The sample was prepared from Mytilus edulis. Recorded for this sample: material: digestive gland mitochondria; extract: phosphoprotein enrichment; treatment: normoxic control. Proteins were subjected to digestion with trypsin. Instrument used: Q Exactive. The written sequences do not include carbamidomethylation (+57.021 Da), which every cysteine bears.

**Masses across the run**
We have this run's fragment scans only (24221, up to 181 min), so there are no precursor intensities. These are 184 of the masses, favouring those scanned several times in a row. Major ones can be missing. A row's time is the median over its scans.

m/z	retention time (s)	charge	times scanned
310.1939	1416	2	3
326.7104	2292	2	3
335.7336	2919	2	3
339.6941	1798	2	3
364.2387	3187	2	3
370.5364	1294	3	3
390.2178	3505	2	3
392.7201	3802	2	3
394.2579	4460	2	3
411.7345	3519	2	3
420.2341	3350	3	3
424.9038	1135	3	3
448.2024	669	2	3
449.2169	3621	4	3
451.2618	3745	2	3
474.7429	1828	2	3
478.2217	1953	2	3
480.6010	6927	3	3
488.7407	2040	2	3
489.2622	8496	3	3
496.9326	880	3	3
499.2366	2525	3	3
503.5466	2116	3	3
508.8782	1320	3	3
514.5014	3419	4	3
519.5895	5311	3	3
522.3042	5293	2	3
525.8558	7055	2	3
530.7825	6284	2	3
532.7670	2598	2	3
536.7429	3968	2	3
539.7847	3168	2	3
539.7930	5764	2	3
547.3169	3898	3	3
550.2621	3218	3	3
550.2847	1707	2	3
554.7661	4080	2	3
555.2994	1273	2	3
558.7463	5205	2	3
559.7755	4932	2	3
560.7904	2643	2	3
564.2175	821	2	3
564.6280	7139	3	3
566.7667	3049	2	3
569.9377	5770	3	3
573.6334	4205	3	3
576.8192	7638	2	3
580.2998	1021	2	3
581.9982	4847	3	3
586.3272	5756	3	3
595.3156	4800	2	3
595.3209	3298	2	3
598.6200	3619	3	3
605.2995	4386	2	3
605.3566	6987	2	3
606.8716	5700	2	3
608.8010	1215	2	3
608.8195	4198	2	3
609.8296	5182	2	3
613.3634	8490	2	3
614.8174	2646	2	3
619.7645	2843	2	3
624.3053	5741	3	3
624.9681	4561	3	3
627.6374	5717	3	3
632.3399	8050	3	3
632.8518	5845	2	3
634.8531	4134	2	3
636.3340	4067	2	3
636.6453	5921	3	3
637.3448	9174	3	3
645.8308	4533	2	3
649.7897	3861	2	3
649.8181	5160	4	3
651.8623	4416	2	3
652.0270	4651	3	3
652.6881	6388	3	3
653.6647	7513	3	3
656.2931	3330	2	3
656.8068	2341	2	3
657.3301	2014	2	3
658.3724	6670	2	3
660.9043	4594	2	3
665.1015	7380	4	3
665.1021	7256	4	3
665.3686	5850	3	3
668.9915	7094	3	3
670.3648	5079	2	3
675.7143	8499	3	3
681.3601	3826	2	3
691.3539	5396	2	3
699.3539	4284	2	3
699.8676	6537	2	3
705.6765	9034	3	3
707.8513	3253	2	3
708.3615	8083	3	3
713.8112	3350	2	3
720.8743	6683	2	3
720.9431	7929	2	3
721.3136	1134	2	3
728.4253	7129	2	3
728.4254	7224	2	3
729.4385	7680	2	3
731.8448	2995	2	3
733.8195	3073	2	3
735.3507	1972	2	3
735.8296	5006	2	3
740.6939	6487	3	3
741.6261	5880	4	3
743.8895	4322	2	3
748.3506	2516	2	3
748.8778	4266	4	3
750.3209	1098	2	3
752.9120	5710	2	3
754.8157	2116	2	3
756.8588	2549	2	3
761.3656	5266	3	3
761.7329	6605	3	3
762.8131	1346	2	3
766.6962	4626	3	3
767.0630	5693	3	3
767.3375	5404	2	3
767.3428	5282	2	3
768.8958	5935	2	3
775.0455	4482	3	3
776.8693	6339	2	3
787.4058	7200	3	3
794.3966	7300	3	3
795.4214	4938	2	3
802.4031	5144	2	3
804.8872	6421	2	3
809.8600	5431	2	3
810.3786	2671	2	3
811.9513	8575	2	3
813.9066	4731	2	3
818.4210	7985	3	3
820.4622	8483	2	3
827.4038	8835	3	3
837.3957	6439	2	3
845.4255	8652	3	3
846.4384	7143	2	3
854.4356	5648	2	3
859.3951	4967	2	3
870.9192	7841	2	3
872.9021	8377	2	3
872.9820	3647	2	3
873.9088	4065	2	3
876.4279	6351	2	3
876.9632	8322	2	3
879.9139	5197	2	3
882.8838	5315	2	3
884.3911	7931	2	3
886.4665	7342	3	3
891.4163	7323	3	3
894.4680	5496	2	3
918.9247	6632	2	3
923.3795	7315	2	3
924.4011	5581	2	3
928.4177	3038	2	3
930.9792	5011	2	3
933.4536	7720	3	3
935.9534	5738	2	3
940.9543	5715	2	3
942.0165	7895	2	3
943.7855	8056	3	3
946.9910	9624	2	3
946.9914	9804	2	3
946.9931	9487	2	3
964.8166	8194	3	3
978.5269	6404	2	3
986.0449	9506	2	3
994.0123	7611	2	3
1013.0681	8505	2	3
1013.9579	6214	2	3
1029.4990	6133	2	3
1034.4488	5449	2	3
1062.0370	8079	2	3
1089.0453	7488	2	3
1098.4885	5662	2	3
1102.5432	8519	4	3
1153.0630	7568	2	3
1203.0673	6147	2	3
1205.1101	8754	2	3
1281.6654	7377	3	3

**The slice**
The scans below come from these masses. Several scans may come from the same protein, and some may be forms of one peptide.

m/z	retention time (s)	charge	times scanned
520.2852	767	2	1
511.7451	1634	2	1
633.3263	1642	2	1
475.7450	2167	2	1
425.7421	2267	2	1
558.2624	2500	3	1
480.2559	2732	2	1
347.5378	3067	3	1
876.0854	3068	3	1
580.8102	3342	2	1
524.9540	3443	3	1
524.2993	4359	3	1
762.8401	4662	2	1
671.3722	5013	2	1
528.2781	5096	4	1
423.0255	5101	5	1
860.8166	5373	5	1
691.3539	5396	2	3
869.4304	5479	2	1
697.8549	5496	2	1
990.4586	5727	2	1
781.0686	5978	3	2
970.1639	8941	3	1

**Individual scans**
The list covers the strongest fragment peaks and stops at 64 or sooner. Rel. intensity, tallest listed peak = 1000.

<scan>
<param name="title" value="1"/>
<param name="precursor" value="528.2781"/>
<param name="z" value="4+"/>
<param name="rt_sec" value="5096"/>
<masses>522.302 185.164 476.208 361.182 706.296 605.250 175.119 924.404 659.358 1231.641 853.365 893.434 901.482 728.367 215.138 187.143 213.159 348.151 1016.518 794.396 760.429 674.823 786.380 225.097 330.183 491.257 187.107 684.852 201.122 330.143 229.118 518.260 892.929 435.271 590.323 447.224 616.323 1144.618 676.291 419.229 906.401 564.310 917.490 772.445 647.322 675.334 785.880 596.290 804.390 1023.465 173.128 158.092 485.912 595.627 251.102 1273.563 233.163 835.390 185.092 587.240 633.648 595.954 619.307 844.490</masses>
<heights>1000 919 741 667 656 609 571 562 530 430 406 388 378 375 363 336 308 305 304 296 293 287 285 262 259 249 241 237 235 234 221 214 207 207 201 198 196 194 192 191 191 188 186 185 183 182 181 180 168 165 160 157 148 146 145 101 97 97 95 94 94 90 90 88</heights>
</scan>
Sequence: LVIDVDSHSKDEIHSFIR - 0.99
From: Small ribosomal subunit protein mS25 (MEDL_35000, A0A8S3SXW2)
Identified fragments:
175.119: y1
435.271: y3
522.302: y4
659.358: y5
330.183: y5^2+
772.445: y6
901.482: y7
1016.518: y8
1144.618: y9
1231.641: y10
616.323: y10^2+
684.852: y11^2+
728.367: y12^2+
485.912: y12^3+
785.880: y13^2+
892.929: y15^2+
595.627: y15^3+
213.159: b2
158.092: y1-NH3
786.380: b14-NH3^2+
185.164: a2
893.434: y15^2+ M+1

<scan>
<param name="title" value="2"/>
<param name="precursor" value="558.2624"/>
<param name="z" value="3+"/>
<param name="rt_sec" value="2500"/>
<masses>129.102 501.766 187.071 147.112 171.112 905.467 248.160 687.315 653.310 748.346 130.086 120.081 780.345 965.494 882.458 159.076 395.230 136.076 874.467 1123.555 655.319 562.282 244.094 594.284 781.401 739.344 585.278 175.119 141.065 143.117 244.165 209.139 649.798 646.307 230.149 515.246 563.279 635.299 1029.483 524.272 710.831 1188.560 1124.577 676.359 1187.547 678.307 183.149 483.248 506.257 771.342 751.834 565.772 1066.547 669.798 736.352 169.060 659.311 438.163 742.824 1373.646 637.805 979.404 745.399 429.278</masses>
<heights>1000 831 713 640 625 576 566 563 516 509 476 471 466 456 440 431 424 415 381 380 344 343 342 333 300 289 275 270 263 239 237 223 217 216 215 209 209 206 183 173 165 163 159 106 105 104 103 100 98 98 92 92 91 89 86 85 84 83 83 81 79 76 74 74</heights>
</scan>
Sequence: LGEGEGTM[Oxidation]TKEEFTK - 0.99
From: SNX5_6_32 (MEDL_42952, A0A8S3TJB8)
Identified fragments:
147.112: y1
248.160: y2
395.230: y3
524.272: y4
653.310: y5
781.401: y6
882.458: y7
1029.483: y8
515.246: y8^2+
565.772: y9^2+
1187.547: y10
594.284: y10^2+
1373.646: y12
687.315: y12^2+
751.834: y13^2+
780.345: y14^2+
171.112: b2
129.102: y1-H2O
130.086: y1-NH3
230.149: y2-H2O
506.257: y4-H2O
635.299: y5-H2O
965.494: y8-CH4SO
483.248: y8-CH4SO^2+
1123.555: y10-CH4SO
562.282: y10-CH4SO^2+
585.278: y10-H2O^2+
649.798: y11-H2O^2+
655.319: y12-CH4SO^2+
678.307: y12-H2O^2+
742.824: y13-H2O^2+
748.346: y14-CH4SO^2+
771.342: y14-H2O^2+
143.117: a2
141.065: internal GT-H2O
159.076: internal GT
169.060: internal GE-H2O
187.071: internal GE
244.094: internal GEG
120.081: Imm-F

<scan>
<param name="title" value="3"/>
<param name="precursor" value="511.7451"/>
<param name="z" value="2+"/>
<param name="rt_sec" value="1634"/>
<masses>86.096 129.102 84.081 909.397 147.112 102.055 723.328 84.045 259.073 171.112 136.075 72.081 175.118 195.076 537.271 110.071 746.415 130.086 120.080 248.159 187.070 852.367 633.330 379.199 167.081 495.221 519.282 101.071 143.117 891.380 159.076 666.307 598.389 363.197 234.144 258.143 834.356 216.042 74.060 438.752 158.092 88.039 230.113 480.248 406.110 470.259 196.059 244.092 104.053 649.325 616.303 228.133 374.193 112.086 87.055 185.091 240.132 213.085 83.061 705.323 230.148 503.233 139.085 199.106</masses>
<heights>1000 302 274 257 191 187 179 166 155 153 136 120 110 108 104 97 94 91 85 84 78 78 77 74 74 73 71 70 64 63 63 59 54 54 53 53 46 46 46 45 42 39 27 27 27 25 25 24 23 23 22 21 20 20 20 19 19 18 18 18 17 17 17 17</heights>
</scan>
Compared with scan 2, this peptide measures about 650.29 Da lighter. Shared peaks include scan 2's b2, y1 and y2. Shifted by that mass: that scan's y8 to 379.199 (y3 here), y10 to 537.271 (y5 here).
Sequence: LGEGEGTMTK - 0.99
From: SNX5_6_32 (MEDL_42952, A0A8S3TJB8)
Identified fragments:
147.112: y1
248.159: y2
379.199: y3
480.248: y4
537.271: y5
666.307: y6
723.328: y7
852.367: y8
909.397: y9
171.112: b2
129.102: y1-H2O
130.086: y1-NH3
230.148: y2-H2O
705.323: y7-H2O
834.356: y8-H2O
891.380: y9-H2O
143.117: a2
503.233: prec-NH3^2+
159.076: internal GT
187.070: internal GE
244.092: internal GEG
74.060: Imm-T
84.045: Imm-E-H2O
84.081: Imm-K-NH3
86.096: Imm-L/I
102.055: Imm-E
104.053: Imm-M

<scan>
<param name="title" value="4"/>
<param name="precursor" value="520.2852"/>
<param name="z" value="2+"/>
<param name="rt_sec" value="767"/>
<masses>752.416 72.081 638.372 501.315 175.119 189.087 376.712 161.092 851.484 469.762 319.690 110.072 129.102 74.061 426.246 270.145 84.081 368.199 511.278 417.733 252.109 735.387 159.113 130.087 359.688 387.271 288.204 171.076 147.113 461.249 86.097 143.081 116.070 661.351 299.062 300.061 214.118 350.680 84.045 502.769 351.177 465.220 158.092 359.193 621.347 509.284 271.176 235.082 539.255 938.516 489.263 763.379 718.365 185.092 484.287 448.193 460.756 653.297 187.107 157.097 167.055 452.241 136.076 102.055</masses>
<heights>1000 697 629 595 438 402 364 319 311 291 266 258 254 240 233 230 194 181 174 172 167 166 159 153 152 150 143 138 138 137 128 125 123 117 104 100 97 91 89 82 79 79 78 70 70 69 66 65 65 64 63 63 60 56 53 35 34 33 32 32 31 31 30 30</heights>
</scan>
Sequence: TSVNHNVIR - 0.75
Identified fragments:
175.119: y1
288.204: y2
387.271: y3
501.315: y4
638.372: y5
319.690: y5^2+
752.416: y6
376.712: y6^2+
851.484: y7
426.246: y7^2+
938.516: y8
469.762: y8^2+
189.087: b2
539.255: b5
653.297: b6
158.092: y1-NH3
271.176: y2-NH3
484.287: y4-NH3
621.347: y5-NH3
735.387: y6-NH3
368.199: y6-NH3^2+
417.733: y7-NH3^2+
460.756: y8-H2O^2+
461.249: y8-NH3^2+
171.076: b2-H2O
270.145: b3-H2O
74.061: a1
161.092: a2
511.278: prec-H2O^2+
159.113: internal SV-CO
187.107: internal SV
214.118: internal VN
252.109: internal NH
351.177: internal VNH
465.220: internal VNHN
72.081: Imm-V
86.097: Imm-L/I
110.072: Imm-H

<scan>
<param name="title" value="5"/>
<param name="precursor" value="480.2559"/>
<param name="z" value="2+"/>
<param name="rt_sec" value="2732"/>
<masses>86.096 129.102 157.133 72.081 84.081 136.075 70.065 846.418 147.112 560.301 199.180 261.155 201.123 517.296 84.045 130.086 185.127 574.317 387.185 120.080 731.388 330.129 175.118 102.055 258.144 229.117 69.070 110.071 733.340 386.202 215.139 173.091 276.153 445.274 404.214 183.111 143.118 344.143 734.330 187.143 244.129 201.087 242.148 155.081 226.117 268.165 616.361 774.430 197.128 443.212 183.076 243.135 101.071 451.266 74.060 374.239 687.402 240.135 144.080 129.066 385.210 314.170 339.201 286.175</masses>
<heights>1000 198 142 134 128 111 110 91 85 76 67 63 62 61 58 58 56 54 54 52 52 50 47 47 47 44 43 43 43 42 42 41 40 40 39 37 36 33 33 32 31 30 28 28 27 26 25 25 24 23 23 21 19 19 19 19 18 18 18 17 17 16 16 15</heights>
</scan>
Sequence: IDDVIQEK - 0.99
From: C1QL (MEDL_38454, A0A8S3T1T3)
Identified fragments:
147.112: y1
276.153: y2
404.214: y3
517.296: y4
616.361: y5
731.388: y6
846.418: y7
229.117: b2
344.143: b3
443.212: b4
129.102: y1-H2O
130.086: y1-NH3
258.144: y2-H2O
386.202: y3-H2O
387.185: y3-NH3
201.123: a2
242.148: internal IQ
330.129: internal DDV
72.081: Imm-V
84.045: Imm-E-H2O
84.081: Imm-K-NH3
86.096: Imm-L/I
101.071: Imm-Q
102.055: Imm-E

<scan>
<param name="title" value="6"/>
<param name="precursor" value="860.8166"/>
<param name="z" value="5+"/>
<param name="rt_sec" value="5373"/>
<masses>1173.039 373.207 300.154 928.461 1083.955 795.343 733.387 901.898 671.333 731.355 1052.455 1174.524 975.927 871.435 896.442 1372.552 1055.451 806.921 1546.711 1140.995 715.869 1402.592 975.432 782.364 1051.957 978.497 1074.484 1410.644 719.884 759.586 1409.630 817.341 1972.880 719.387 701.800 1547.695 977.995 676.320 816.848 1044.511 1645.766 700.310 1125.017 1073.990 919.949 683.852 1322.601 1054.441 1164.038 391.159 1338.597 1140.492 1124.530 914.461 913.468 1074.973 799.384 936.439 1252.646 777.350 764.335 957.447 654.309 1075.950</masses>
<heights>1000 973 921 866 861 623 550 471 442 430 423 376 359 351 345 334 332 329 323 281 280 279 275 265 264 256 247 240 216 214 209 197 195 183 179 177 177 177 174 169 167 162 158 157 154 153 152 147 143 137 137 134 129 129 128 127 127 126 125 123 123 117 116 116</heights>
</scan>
Sequence: KGIENEPQKVEGGVFENVPTSEEGVVHSYDAQEETLPEK isolated at M+1 - 0.90
From: LIM zinc-binding domain-containing protein (MEDL_68102, A0A8S3VFX6)
Identified fragments:
373.207: y3
1044.511: y9
1322.601: y11
1409.630: y12
1546.711: y13
1645.766: y14
1073.990: y19^2+
1124.530: y20^2+
1173.039: y21^2+
782.364: y21^3+
671.333: b6
896.442: b8
1252.646: b11
683.852: b13^2+
733.387: b14^2+
806.921: b15^2+
871.435: b16^2+
928.461: b17^2+
977.995: b18^2+
957.447: y17-NH3^2+
1164.038: y21-H2O^2+
654.309: b6-NH3
919.949: b17-NH3^2+
300.154: internal GIE
391.159: internal FEN
978.497: b18^2+ M+1
1074.484: y19^2+ M+1
1410.644: y12 M+1

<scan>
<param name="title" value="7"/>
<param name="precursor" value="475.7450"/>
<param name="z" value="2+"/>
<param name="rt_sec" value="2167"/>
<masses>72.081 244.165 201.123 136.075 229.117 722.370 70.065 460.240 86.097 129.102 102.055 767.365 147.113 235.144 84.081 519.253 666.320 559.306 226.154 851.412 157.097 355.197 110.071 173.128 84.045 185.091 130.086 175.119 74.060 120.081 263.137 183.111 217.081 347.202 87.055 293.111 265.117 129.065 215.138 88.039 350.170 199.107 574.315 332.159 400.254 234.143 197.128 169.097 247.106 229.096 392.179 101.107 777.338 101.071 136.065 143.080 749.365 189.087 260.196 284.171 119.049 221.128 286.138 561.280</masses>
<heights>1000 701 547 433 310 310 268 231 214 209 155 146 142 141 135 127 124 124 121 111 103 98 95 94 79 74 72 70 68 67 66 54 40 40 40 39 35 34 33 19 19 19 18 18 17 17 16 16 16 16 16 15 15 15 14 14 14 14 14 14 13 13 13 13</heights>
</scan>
Sequence: VEYVSEPK - 0.99
From: LIM zinc-binding domain-containing protein (MEDL_68102, A0A8S3VFX6)
Identified fragments:
147.113: y1
244.165: y2
460.240: y4
559.306: y5
722.370: y6
851.412: y7
229.117: b2
392.179: b3
129.102: y1-H2O
130.086: y1-NH3
226.154: y2-H2O
355.197: y3-H2O
201.123: a2
189.087: internal SE-CO
217.081: internal SE
235.144: internal YV-CO
263.137: internal YV
265.117: internal EY-CO
293.111: internal EY
332.159: internal YVS-H2O
350.170: internal YVS
70.065: Imm-P
72.081: Imm-V
84.045: Imm-E-H2O
84.081: Imm-K-NH3
101.107: Imm-K
102.055: Imm-E
136.075: Imm-Y
Further peaks fit a co-eluting peptide: SPTFGDATR, 2+, precursor 476.23. Ions: y1 175.119, b2 185.091, b3 286.138, y3 347.202, y5 519.253, y6 666.320, y7 767.365, b8 777.338

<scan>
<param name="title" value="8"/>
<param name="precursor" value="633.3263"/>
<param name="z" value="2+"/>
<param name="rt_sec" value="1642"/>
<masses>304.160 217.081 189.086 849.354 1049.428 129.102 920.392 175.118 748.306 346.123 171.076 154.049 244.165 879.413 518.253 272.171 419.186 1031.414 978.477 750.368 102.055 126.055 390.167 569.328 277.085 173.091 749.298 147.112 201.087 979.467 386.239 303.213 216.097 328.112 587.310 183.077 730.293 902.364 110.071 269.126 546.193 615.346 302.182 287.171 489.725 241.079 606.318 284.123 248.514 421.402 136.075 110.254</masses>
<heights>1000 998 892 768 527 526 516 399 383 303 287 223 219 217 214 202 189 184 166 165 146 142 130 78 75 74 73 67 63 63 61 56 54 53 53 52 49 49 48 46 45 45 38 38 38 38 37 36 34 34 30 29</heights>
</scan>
Sequence: TGKVEYVSEPR isolated at M+1 - 0.70
From: LIM zinc-binding domain-containing protein (MEDL_68102, A0A8S3VFX6), if the peptide is right
Identified fragments:
175.118: y1
272.171: y2
587.310: y5
750.368: y6
879.413: y7
978.477: y8
287.171: b3
386.239: b4
102.055: Imm-E
136.075: Imm-Y

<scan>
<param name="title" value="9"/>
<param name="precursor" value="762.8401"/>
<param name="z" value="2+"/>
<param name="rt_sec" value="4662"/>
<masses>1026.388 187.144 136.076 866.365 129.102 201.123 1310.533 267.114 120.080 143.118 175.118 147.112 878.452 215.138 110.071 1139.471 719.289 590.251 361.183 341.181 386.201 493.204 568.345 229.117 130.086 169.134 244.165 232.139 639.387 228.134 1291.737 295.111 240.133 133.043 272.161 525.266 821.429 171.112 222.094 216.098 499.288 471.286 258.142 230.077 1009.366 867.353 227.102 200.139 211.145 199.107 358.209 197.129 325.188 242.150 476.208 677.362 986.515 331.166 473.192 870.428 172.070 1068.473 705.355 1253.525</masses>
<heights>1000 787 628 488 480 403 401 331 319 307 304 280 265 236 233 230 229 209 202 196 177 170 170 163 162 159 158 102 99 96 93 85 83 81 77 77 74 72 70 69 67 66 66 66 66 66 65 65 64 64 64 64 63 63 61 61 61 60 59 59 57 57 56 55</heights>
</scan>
Sequence: TLGNICFENDEGR - 0.99
From: Rap1 GTPase-GDP dissociation stimulator 1 (MEDL_2436, A0A8S3PTK3)
Identified fragments:
175.118: y1
232.139: y2
361.183: y3
476.208: y4
590.251: y5
719.289: y6
866.365: y7
1026.388: y8
1139.471: y9
1253.525: y10
1310.533: y11
215.138: b2
272.161: b3
386.201: b4
499.288: b5
1009.366: y8-NH3
197.129: b2-H2O
187.144: a2
244.165: a3
358.209: a4
143.118: internal LG-CO
171.112: internal LG
172.070: internal GN
200.139: internal NI-CO
228.134: internal NI
230.077: internal ND
120.080: Imm-F
133.043: Imm-C(cam)

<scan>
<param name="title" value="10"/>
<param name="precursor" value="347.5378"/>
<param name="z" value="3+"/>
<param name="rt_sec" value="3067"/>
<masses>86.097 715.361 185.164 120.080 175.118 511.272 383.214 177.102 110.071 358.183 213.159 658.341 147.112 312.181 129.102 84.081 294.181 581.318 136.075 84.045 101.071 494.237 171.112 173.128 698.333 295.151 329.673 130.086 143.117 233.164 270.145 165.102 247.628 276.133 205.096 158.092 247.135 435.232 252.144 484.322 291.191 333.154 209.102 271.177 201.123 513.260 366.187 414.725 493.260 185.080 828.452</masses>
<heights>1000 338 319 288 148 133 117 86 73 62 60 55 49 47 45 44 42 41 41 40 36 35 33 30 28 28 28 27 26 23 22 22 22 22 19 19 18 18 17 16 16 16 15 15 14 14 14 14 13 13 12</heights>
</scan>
Sequence: LVIGFQAHR - 0.99
From: EIF4E (MEDL_13119, A0A8S3QVG6)
Identified fragments:
175.118: y1
312.181: y2
383.214: y3
511.272: y4
658.341: y5
329.673: y5^2+
715.361: y6
358.183: y6^2+
828.452: y7
414.725: y7^2+
213.159: b2
158.092: y1-NH3
295.151: y2-NH3
366.187: y3-NH3
493.260: y4-H2O
247.628: y4-NH3^2+
698.333: y6-NH3
185.164: a2
143.117: internal IG-CO
171.112: internal IG
177.102: internal GF-CO
205.096: internal GF
209.102: internal AH
276.133: internal FQ
333.154: internal GFQ
84.045: Imm-Q-NH3
86.097: Imm-L/I
101.071: Imm-Q
110.071: Imm-H
120.080: Imm-F

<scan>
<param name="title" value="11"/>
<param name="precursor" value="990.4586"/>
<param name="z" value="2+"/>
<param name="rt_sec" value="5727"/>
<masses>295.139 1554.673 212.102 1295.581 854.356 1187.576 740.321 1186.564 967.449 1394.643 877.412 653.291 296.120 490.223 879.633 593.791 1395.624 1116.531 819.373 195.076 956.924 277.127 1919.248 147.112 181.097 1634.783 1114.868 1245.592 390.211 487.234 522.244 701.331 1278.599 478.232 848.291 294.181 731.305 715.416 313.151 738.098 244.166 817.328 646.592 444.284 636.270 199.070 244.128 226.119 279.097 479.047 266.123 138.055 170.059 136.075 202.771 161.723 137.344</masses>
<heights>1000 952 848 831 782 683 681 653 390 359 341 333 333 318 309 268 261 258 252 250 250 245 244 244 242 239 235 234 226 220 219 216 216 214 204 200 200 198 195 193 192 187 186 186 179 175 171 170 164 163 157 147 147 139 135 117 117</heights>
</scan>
Sequence: NPTICVNDVINSYNNDK - 0.99
From: HLCS (MEDL_61780, A0A8S3V5B8)
Identified fragments:
147.112: y1
490.223: y4
653.291: y5
740.321: y6
854.356: y7
967.449: y8
1295.581: y11
1394.643: y12
1554.673: y13
212.102: b2
313.151: b3
244.128: y2-H2O
636.270: y5-NH3
195.076: b2-NH3
295.139: b3-H2O
296.120: b3-NH3
487.234: internal ICVN
136.075: Imm-Y

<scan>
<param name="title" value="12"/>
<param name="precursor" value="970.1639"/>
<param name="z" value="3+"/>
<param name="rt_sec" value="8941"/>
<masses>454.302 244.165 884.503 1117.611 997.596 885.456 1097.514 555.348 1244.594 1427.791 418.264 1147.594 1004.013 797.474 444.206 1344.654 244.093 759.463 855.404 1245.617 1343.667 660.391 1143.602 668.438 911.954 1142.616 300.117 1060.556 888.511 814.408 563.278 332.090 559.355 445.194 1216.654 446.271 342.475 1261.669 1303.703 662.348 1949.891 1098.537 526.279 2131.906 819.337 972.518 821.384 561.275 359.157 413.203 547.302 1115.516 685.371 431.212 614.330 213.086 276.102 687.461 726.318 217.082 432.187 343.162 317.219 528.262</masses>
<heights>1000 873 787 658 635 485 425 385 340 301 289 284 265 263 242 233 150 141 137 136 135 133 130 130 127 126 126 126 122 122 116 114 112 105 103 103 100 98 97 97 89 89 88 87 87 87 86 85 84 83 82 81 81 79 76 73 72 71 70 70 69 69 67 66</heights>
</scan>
Sequence: GISSAFVCQGVQM[Oxidation]VSETLISEITPLPK isolated at M+1 - 0.65; alternatively GISSAFVCQGVQ[Deamidated]M[Oxidation]VSETLISEITPLPK - 0.10; alternatively GISSAFVCQ[Deamidated]GVQM[Oxidation]VSETLISEITPLPK - 0.10
Either deamidation, or the instrument picked a heavier isotope.
From: SLC25A46 (MEDL_34671, A0A8S3SI59)
Identified fragments, assuming the first:
244.165: y2
454.302: y4
555.348: y5
668.438: y6
797.474: y7
884.503: y8
997.596: y9
1427.791: y13
563.278: b6
662.348: b7
431.212: internal SETL
432.187: internal GVQM[Oxidation]

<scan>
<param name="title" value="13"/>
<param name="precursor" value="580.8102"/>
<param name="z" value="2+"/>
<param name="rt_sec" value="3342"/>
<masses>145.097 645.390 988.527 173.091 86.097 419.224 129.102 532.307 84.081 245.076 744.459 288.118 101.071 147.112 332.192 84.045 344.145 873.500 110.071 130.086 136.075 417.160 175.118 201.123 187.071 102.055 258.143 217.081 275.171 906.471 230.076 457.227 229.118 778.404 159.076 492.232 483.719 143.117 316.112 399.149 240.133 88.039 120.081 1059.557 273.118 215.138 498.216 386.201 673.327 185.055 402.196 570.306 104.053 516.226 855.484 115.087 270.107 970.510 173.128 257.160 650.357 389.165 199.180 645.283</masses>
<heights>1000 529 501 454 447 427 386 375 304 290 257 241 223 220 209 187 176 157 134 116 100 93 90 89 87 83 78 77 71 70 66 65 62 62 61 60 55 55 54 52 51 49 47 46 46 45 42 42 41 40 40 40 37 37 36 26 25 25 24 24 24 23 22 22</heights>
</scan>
Sequence: TADEVLLSGQK - 0.99
From: SNX5_6_32 (MEDL_42952, A0A8S3TJB8)
Identified fragments:
147.112: y1
275.171: y2
332.192: y3
419.224: y4
532.307: y5
645.390: y6
744.459: y7
873.500: y8
988.527: y9
1059.557: y10
173.091: b2
288.118: b3
417.160: b4
516.226: b5
129.102: y1-H2O
130.086: y1-NH3
257.160: y2-H2O
258.143: y2-NH3
402.196: y4-NH3
855.484: y8-H2O
970.510: y9-H2O
270.107: b3-H2O
399.149: b4-H2O
498.216: b5-H2O
145.097: a2
389.165: a4
159.076: internal AD-CO
173.128: internal LS-CO
187.071: internal AD
201.123: internal LS
217.081: internal DE-CO
229.118: internal EV
245.076: internal DE
273.118: internal SGQ
316.112: internal ADE
344.145: internal DEV
386.201: internal LSGQ
457.227: internal DEVL
84.045: Imm-E-H2O
84.081: Imm-K-NH3
86.097: Imm-L/I
88.039: Imm-D
101.071: Imm-Q
102.055: Imm-E

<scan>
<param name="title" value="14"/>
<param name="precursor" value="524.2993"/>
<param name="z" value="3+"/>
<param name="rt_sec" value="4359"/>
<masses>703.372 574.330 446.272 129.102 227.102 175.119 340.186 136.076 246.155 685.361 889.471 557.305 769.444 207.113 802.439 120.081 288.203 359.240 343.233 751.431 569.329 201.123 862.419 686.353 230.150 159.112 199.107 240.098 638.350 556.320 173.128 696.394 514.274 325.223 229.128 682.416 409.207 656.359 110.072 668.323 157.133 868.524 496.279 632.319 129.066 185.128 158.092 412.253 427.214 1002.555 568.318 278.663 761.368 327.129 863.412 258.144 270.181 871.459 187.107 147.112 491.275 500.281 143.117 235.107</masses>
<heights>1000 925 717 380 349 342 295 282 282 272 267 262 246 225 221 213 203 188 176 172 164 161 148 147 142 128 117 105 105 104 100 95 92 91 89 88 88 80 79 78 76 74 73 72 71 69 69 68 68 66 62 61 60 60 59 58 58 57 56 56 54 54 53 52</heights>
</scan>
Sequence: TKLPELSVEQSIAR - 0.99
From: HLCS (MEDL_61780, A0A8S3V5B8)
Identified fragments:
175.119: y1
246.155: y2
359.240: y3
446.272: y4
574.330: y5
703.372: y6
802.439: y7
889.471: y8
1002.555: y9
230.150: b2
343.233: b3
569.329: b5
682.416: b6
769.444: b7
158.092: y1-NH3
229.128: y2-NH3
556.320: y5-H2O
557.305: y5-NH3
278.663: y5-H2O^2+
685.361: y6-H2O
871.459: y8-H2O
325.223: b3-H2O
751.431: b7-H2O
157.133: internal IA-CO
159.112: internal SV-CO
173.128: internal LS-CO
185.128: internal IA
187.107: internal SV
199.107: internal PE-CO
201.123: internal LS
227.102: internal PE
340.186: internal LPE

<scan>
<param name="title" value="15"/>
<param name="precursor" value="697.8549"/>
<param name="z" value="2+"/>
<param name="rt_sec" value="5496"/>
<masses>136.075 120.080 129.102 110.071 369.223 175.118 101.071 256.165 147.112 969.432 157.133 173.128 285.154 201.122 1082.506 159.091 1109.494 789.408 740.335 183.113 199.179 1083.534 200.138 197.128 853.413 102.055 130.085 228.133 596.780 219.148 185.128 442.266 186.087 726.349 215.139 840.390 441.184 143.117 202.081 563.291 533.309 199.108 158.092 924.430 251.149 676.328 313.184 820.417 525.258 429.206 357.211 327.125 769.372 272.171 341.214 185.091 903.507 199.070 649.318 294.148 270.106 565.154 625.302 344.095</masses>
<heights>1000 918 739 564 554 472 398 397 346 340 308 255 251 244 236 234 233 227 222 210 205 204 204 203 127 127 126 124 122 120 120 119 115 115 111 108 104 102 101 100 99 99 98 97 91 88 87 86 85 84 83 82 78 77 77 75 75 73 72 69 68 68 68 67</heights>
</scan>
Sequence: AIQIENYFGSPR - 0.99
From: Pyruvate phosphate dikinase AMP/ATP-binding domain-containing protein (MEDL_59298, A0A8S3UZ44)
Identified fragments:
175.118: y1
272.171: y2
563.291: y5
726.349: y6
840.390: y7
969.432: y8
1082.506: y9
185.128: b2
313.184: b3
158.092: y1-NH3
596.780: y10-H2O^2+
157.133: a2
101.071: Imm-Q
102.055: Imm-E
120.080: Imm-F
136.075: Imm-Y

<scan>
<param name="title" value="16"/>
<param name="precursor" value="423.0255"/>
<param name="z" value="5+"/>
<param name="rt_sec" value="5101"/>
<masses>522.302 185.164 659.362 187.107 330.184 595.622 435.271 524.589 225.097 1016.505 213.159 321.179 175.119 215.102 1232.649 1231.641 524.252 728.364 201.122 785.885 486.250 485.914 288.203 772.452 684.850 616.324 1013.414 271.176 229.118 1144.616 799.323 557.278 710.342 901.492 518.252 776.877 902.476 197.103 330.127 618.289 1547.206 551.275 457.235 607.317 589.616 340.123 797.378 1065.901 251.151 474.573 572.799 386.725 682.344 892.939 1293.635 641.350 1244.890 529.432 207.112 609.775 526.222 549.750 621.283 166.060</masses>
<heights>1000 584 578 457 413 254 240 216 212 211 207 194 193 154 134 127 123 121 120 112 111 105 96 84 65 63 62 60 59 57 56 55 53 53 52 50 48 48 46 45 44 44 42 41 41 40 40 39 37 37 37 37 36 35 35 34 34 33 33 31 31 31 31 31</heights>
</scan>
Sequence: LVIDVDSHSKDEIHSFIR isolated at M+1 - 0.99
From: Small ribosomal subunit protein mS25 (MEDL_35000, A0A8S3SXW2)
Identified fragments:
175.119: y1
288.203: y2
435.271: y3
522.302: y4
659.362: y5
330.184: y5^2+
772.452: y6
386.725: y6^2+
901.492: y7
1016.505: y8
1144.616: y9
572.799: y9^2+
1231.641: y10
616.324: y10^2+
684.850: y11^2+
728.364: y12^2+
485.914: y12^3+
785.885: y13^2+
524.252: y13^3+
557.278: y14^3+
892.939: y15^2+
595.622: y15^3+
213.159: b2
271.176: y2-NH3
641.350: y5-H2O
321.179: y5-H2O^2+
607.317: y10-H2O^2+
776.877: y13-H2O^2+
185.164: a2
187.107: internal DV-CO
197.103: internal SH-CO
201.122: internal ID-CO
215.102: internal DV
225.097: internal SH
229.118: internal ID
251.151: internal IH
330.127: internal DVD
340.123: internal DSH
486.250: y12^3+ M+1
524.589: y13^3+ M+1
1232.649: y10 M+1

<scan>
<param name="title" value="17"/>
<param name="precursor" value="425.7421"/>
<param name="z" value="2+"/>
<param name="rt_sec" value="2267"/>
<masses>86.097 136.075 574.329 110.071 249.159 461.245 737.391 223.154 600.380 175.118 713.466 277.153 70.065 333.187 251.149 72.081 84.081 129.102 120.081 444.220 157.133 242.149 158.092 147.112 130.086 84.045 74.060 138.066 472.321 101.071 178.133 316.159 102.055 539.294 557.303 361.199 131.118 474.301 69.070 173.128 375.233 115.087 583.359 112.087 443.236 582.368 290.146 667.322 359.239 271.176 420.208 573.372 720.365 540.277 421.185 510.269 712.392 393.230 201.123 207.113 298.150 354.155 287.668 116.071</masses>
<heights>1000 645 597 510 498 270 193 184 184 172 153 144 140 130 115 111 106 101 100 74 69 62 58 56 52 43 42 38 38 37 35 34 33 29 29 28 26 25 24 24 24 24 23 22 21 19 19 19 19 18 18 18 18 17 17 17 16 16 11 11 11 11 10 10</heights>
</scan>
Sequence: LYLQGTR - 0.99
From: SLC25A46 (MEDL_34671, A0A8S3SI59)
Identified fragments:
175.118: y1
333.187: y3
461.245: y4
574.329: y5
287.668: y5^2+
737.391: y6
277.153: b2
158.092: y1-NH3
316.159: y3-NH3
443.236: y4-H2O
444.220: y4-NH3
720.365: y6-NH3
557.303: b5-H2O
249.159: a2
242.149: internal LQ
74.060: Imm-T
84.045: Imm-Q-NH3
86.097: Imm-L/I
101.071: Imm-Q
112.087: Imm-R-NH3
136.075: Imm-Y

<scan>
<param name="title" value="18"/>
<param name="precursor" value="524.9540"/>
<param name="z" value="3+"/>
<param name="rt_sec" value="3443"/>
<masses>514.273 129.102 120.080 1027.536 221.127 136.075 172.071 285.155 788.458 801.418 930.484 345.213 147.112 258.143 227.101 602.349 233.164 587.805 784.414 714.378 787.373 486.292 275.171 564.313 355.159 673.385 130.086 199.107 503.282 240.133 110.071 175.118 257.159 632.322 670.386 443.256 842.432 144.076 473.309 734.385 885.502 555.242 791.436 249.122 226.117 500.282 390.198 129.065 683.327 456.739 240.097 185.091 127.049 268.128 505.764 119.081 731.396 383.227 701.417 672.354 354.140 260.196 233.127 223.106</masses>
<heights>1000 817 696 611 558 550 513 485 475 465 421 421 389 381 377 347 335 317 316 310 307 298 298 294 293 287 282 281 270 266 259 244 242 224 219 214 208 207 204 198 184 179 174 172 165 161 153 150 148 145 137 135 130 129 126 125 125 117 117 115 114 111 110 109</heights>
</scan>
Sequence: not identified

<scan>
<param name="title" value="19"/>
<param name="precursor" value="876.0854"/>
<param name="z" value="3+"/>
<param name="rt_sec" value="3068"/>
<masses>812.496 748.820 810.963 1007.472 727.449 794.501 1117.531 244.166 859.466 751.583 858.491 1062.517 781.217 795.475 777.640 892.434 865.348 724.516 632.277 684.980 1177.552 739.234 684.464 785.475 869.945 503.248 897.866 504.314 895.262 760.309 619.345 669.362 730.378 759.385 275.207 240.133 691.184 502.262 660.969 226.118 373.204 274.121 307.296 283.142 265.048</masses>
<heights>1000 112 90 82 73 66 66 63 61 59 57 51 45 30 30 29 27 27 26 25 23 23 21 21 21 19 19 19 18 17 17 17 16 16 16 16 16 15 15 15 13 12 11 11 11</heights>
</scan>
Sequence: no peptide assigned

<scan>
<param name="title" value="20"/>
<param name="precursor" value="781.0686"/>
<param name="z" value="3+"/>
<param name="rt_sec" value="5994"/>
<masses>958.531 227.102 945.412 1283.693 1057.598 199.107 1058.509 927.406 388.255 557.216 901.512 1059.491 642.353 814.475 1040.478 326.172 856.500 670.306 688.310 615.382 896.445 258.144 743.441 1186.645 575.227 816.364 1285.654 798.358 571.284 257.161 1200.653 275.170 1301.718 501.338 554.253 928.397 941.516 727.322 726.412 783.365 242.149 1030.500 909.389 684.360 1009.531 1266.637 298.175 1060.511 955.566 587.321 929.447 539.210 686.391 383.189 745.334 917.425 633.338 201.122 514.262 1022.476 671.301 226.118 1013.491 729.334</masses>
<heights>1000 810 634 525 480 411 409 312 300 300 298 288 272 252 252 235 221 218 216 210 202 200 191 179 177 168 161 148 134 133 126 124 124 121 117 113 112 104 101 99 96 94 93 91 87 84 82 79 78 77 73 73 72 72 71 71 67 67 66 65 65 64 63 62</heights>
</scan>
Sequence: ESDKDIGAELPEVGSAQNILQK - 0.99
From: LIM zinc-binding domain-containing protein (MEDL_68102, A0A8S3VFX6)
Identified fragments:
275.170: y2
388.255: y3
501.338: y4
615.382: y5
743.441: y6
814.475: y7
901.512: y8
958.531: y9
1057.598: y10
1186.645: y11
1283.693: y12
642.353: y12^2+
575.227: b5
688.310: b6
745.334: b7
816.364: b8
945.412: b9
1058.509: b10
257.161: y2-H2O
258.144: y2-NH3
726.412: y6-NH3
633.338: y12-H2O^2+
557.216: b5-H2O
670.306: b6-H2O
727.322: b7-H2O
798.358: b8-H2O
927.406: b9-H2O
928.397: b9-NH3
1040.478: b10-H2O
917.425: a9
1030.500: a10
199.107: internal PE-CO
227.102: internal PE
242.149: internal LQ
326.172: internal PEV
383.189: internal PEVG

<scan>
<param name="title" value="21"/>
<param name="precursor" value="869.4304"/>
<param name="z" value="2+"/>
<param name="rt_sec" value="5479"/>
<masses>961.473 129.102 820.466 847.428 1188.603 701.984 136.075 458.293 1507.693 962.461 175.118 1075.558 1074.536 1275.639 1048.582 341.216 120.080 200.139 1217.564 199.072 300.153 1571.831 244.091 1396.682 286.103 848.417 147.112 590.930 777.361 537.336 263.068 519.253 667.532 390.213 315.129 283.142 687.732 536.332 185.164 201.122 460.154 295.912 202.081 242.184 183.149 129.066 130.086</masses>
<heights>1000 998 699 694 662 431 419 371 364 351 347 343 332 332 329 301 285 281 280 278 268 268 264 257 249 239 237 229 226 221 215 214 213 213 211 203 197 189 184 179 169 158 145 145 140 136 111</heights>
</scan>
Sequence: ADLYSNLNSLQEQSR - 0.90
From: PH domain-containing protein (MEDL_19088, A0A8S3R9X6)
Identified fragments:
175.118: y1
390.213: y3
519.253: y4
847.428: y7
961.473: y8
1074.536: y9
1188.603: y10
1275.639: y11
300.153: b3
136.075: Imm-Y

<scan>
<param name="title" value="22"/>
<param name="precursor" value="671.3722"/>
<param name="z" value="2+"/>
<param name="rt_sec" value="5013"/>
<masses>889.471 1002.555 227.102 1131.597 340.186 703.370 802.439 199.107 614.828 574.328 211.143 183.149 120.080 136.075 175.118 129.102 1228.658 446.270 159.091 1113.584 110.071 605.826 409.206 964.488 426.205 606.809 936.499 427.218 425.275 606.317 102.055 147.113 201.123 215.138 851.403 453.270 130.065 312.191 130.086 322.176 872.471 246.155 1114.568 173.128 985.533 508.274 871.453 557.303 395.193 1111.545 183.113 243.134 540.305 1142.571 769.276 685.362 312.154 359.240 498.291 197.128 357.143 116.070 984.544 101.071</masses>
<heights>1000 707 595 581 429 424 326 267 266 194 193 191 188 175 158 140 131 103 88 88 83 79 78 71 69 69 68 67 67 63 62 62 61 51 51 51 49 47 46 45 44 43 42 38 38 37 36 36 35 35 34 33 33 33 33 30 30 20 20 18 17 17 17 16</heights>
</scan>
Compared with scan 14, the neutral mass is about 229.15 Da lighter. Recurring here: that scan's y2, y3, y4, y5, y6, y7, y8 and y9. Moved by the same mass: that scan's b5 to 340.186 (b3 here), b6 to 453.270 (b4 here), b7 to 540.305 (b5 here).
Sequence: LPELSVEQSIAR - 0.99
From: HLCS (MEDL_61780, A0A8S3V5B8)
Identified fragments:
175.118: y1
246.155: y2
359.240: y3
446.270: y4
574.328: y5
703.370: y6
802.439: y7
889.471: y8
1002.555: y9
1131.597: y10
1228.658: y11
614.828: y11^2+
211.143: b2
340.186: b3
453.270: b4
540.305: b5
557.303: y5-NH3
685.362: y6-H2O
871.453: y8-H2O
984.544: y9-H2O
985.533: y9-NH3
1113.584: y10-H2O
1114.568: y10-NH3
605.826: y11-H2O^2+
606.317: y11-NH3^2+
322.176: b3-H2O
183.149: a2
312.191: a3
425.275: a4
173.128: internal LS-CO
183.113: internal LS-H2O
199.107: internal PE-CO
201.123: internal LS
215.138: internal EL-CO
227.102: internal PE
243.134: internal EL
427.218: internal PELS
101.071: Imm-Q
102.055: Imm-E

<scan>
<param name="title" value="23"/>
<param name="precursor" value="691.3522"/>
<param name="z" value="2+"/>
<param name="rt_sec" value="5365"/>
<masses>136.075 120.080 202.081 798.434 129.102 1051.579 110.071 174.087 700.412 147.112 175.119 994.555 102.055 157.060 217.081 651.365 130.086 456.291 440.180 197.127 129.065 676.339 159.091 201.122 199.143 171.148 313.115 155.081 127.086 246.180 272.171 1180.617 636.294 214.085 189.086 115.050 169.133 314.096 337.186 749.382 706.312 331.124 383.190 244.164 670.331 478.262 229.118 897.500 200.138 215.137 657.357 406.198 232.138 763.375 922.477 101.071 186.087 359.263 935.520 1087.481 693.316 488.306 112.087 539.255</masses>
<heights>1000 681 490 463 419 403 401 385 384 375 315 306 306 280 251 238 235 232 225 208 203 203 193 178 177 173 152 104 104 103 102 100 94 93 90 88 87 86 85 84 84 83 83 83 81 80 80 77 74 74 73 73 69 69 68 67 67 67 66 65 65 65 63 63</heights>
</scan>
Sequence: NSEGPVFYEIVK - 0.99
From: Rap1 GTPase-GDP dissociation stimulator 1 (MEDL_2436, A0A8S3PTK3)
Identified fragments:
147.112: y1
246.180: y2
359.263: y3
488.306: y4
651.365: y5
798.434: y6
897.500: y7
994.555: y8
1051.579: y9
1180.617: y10
202.081: b2
331.124: b3
129.102: y1-H2O
130.086: y1-NH3
313.115: b3-H2O
314.096: b3-NH3
174.087: a2
127.086: internal GP-CO
155.081: internal GP
169.133: internal PV-CO
189.086: internal SE-CO
197.127: internal PV
217.081: internal SE
383.190: internal EGPV
406.198: internal YEI
440.180: internal FYE
749.382: internal PVFYEI
102.055: Imm-E
120.080: Imm-F
136.075: Imm-Y

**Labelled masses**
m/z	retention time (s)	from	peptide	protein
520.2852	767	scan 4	TSVNHNVIR (uncertain)	-
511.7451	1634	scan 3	LGEGEGTMTK	SNX5_6_32 (A0A8S3TJB8)
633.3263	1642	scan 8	TGKVEYVSEPR isolated at M+1 (uncertain)	LIM zinc-binding domain-containing protein (A0A8S3VFX6), if the peptide is right
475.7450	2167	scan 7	VEYVSEPK	LIM zinc-binding domain-containing protein (A0A8S3VFX6)
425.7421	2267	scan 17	LYLQGTR	SLC25A46 (A0A8S3SI59)
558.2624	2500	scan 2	LGEGEGTM[Oxidation]TKEEFTK	SNX5_6_32 (A0A8S3TJB8)
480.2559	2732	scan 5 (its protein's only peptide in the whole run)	IDDVIQEK	C1QL (A0A8S3T1T3) (rests on one peptide)
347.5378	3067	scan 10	LVIGFQAHR	EIF4E (A0A8S3QVG6)
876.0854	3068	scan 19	unlabelled	-
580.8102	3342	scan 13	TADEVLLSGQK	SNX5_6_32 (A0A8S3TJB8)
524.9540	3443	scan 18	unlabelled	-
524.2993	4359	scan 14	TKLPELSVEQSIAR	HLCS (A0A8S3V5B8)
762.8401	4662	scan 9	TLGNICFENDEGR	Rap1 GTPase-GDP dissociation stimulator 1 (A0A8S3PTK3)
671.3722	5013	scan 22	LPELSVEQSIAR	HLCS (A0A8S3V5B8)
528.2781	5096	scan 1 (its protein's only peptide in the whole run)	LVIDVDSHSKDEIHSFIR	Small ribosomal subunit protein mS25 (A0A8S3SXW2) (rests on one peptide)
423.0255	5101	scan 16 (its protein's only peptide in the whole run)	LVIDVDSHSKDEIHSFIR isolated at M+1	Small ribosomal subunit protein mS25 (A0A8S3SXW2) (rests on one peptide)
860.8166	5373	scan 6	KGIENEPQKVEGGVFENVPTSEEGVVHSYDAQEETLPEK isolated at M+1	LIM zinc-binding domain-containing protein (A0A8S3VFX6)
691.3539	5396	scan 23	NSEGPVFYEIVK	Rap1 GTPase-GDP dissociation stimulator 1 (A0A8S3PTK3)
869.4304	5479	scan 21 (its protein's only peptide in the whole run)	ADLYSNLNSLQEQSR	PH domain-containing protein (A0A8S3R9X6) (rests on one peptide)
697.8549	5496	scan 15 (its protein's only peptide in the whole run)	AIQIENYFGSPR	Pyruvate phosphate dikinase AMP/ATP-binding domain-containing protein (A0A8S3UZ44) (rests on one peptide)
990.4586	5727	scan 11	NPTICVNDVINSYNNDK	HLCS (A0A8S3V5B8)
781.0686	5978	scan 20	ESDKDIGAELPEVGSAQNILQK	LIM zinc-binding domain-containing protein (A0A8S3VFX6)
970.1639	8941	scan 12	GISSAFVCQGVQM[Oxidation]VSETLISEITPLPK isolated at M+1 (uncertain)	SLC25A46 (A0A8S3SI59)

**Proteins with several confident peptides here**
- Scans 2, 3 and 13: 3 peptides of SNX5_6_32 (MEDL_42952, A0A8S3TJB8). These scans cover residues 378-392 and 462-472 of its 674 residues.
- Scans 6, 7 and 20: 3 peptides of LIM zinc-binding domain-containing protein (MEDL_68102, A0A8S3VFX6). These scans cover residues 90-111 and 137-183 of its 750 residues. Scan 8 may belong here too.
- Scans 9 and 23: 2 peptides of Rap1 GTPase-GDP dissociation stimulator 1 (MEDL_2436, A0A8S3PTK3). These scans cover residues 126-138 and 365-376 of its 709 residues.
- Scans 11, 14 and 22: 3 peptides of HLCS (MEDL_61780, A0A8S3V5B8). These scans cover residues 70-86 and 88-101 of its 186 residues.
- Scans 12 and 17: 2 peptides of SLC25A46 (MEDL_34671, A0A8S3SI59). These scans cover residues 119-145 and 302-308 of its 388 residues.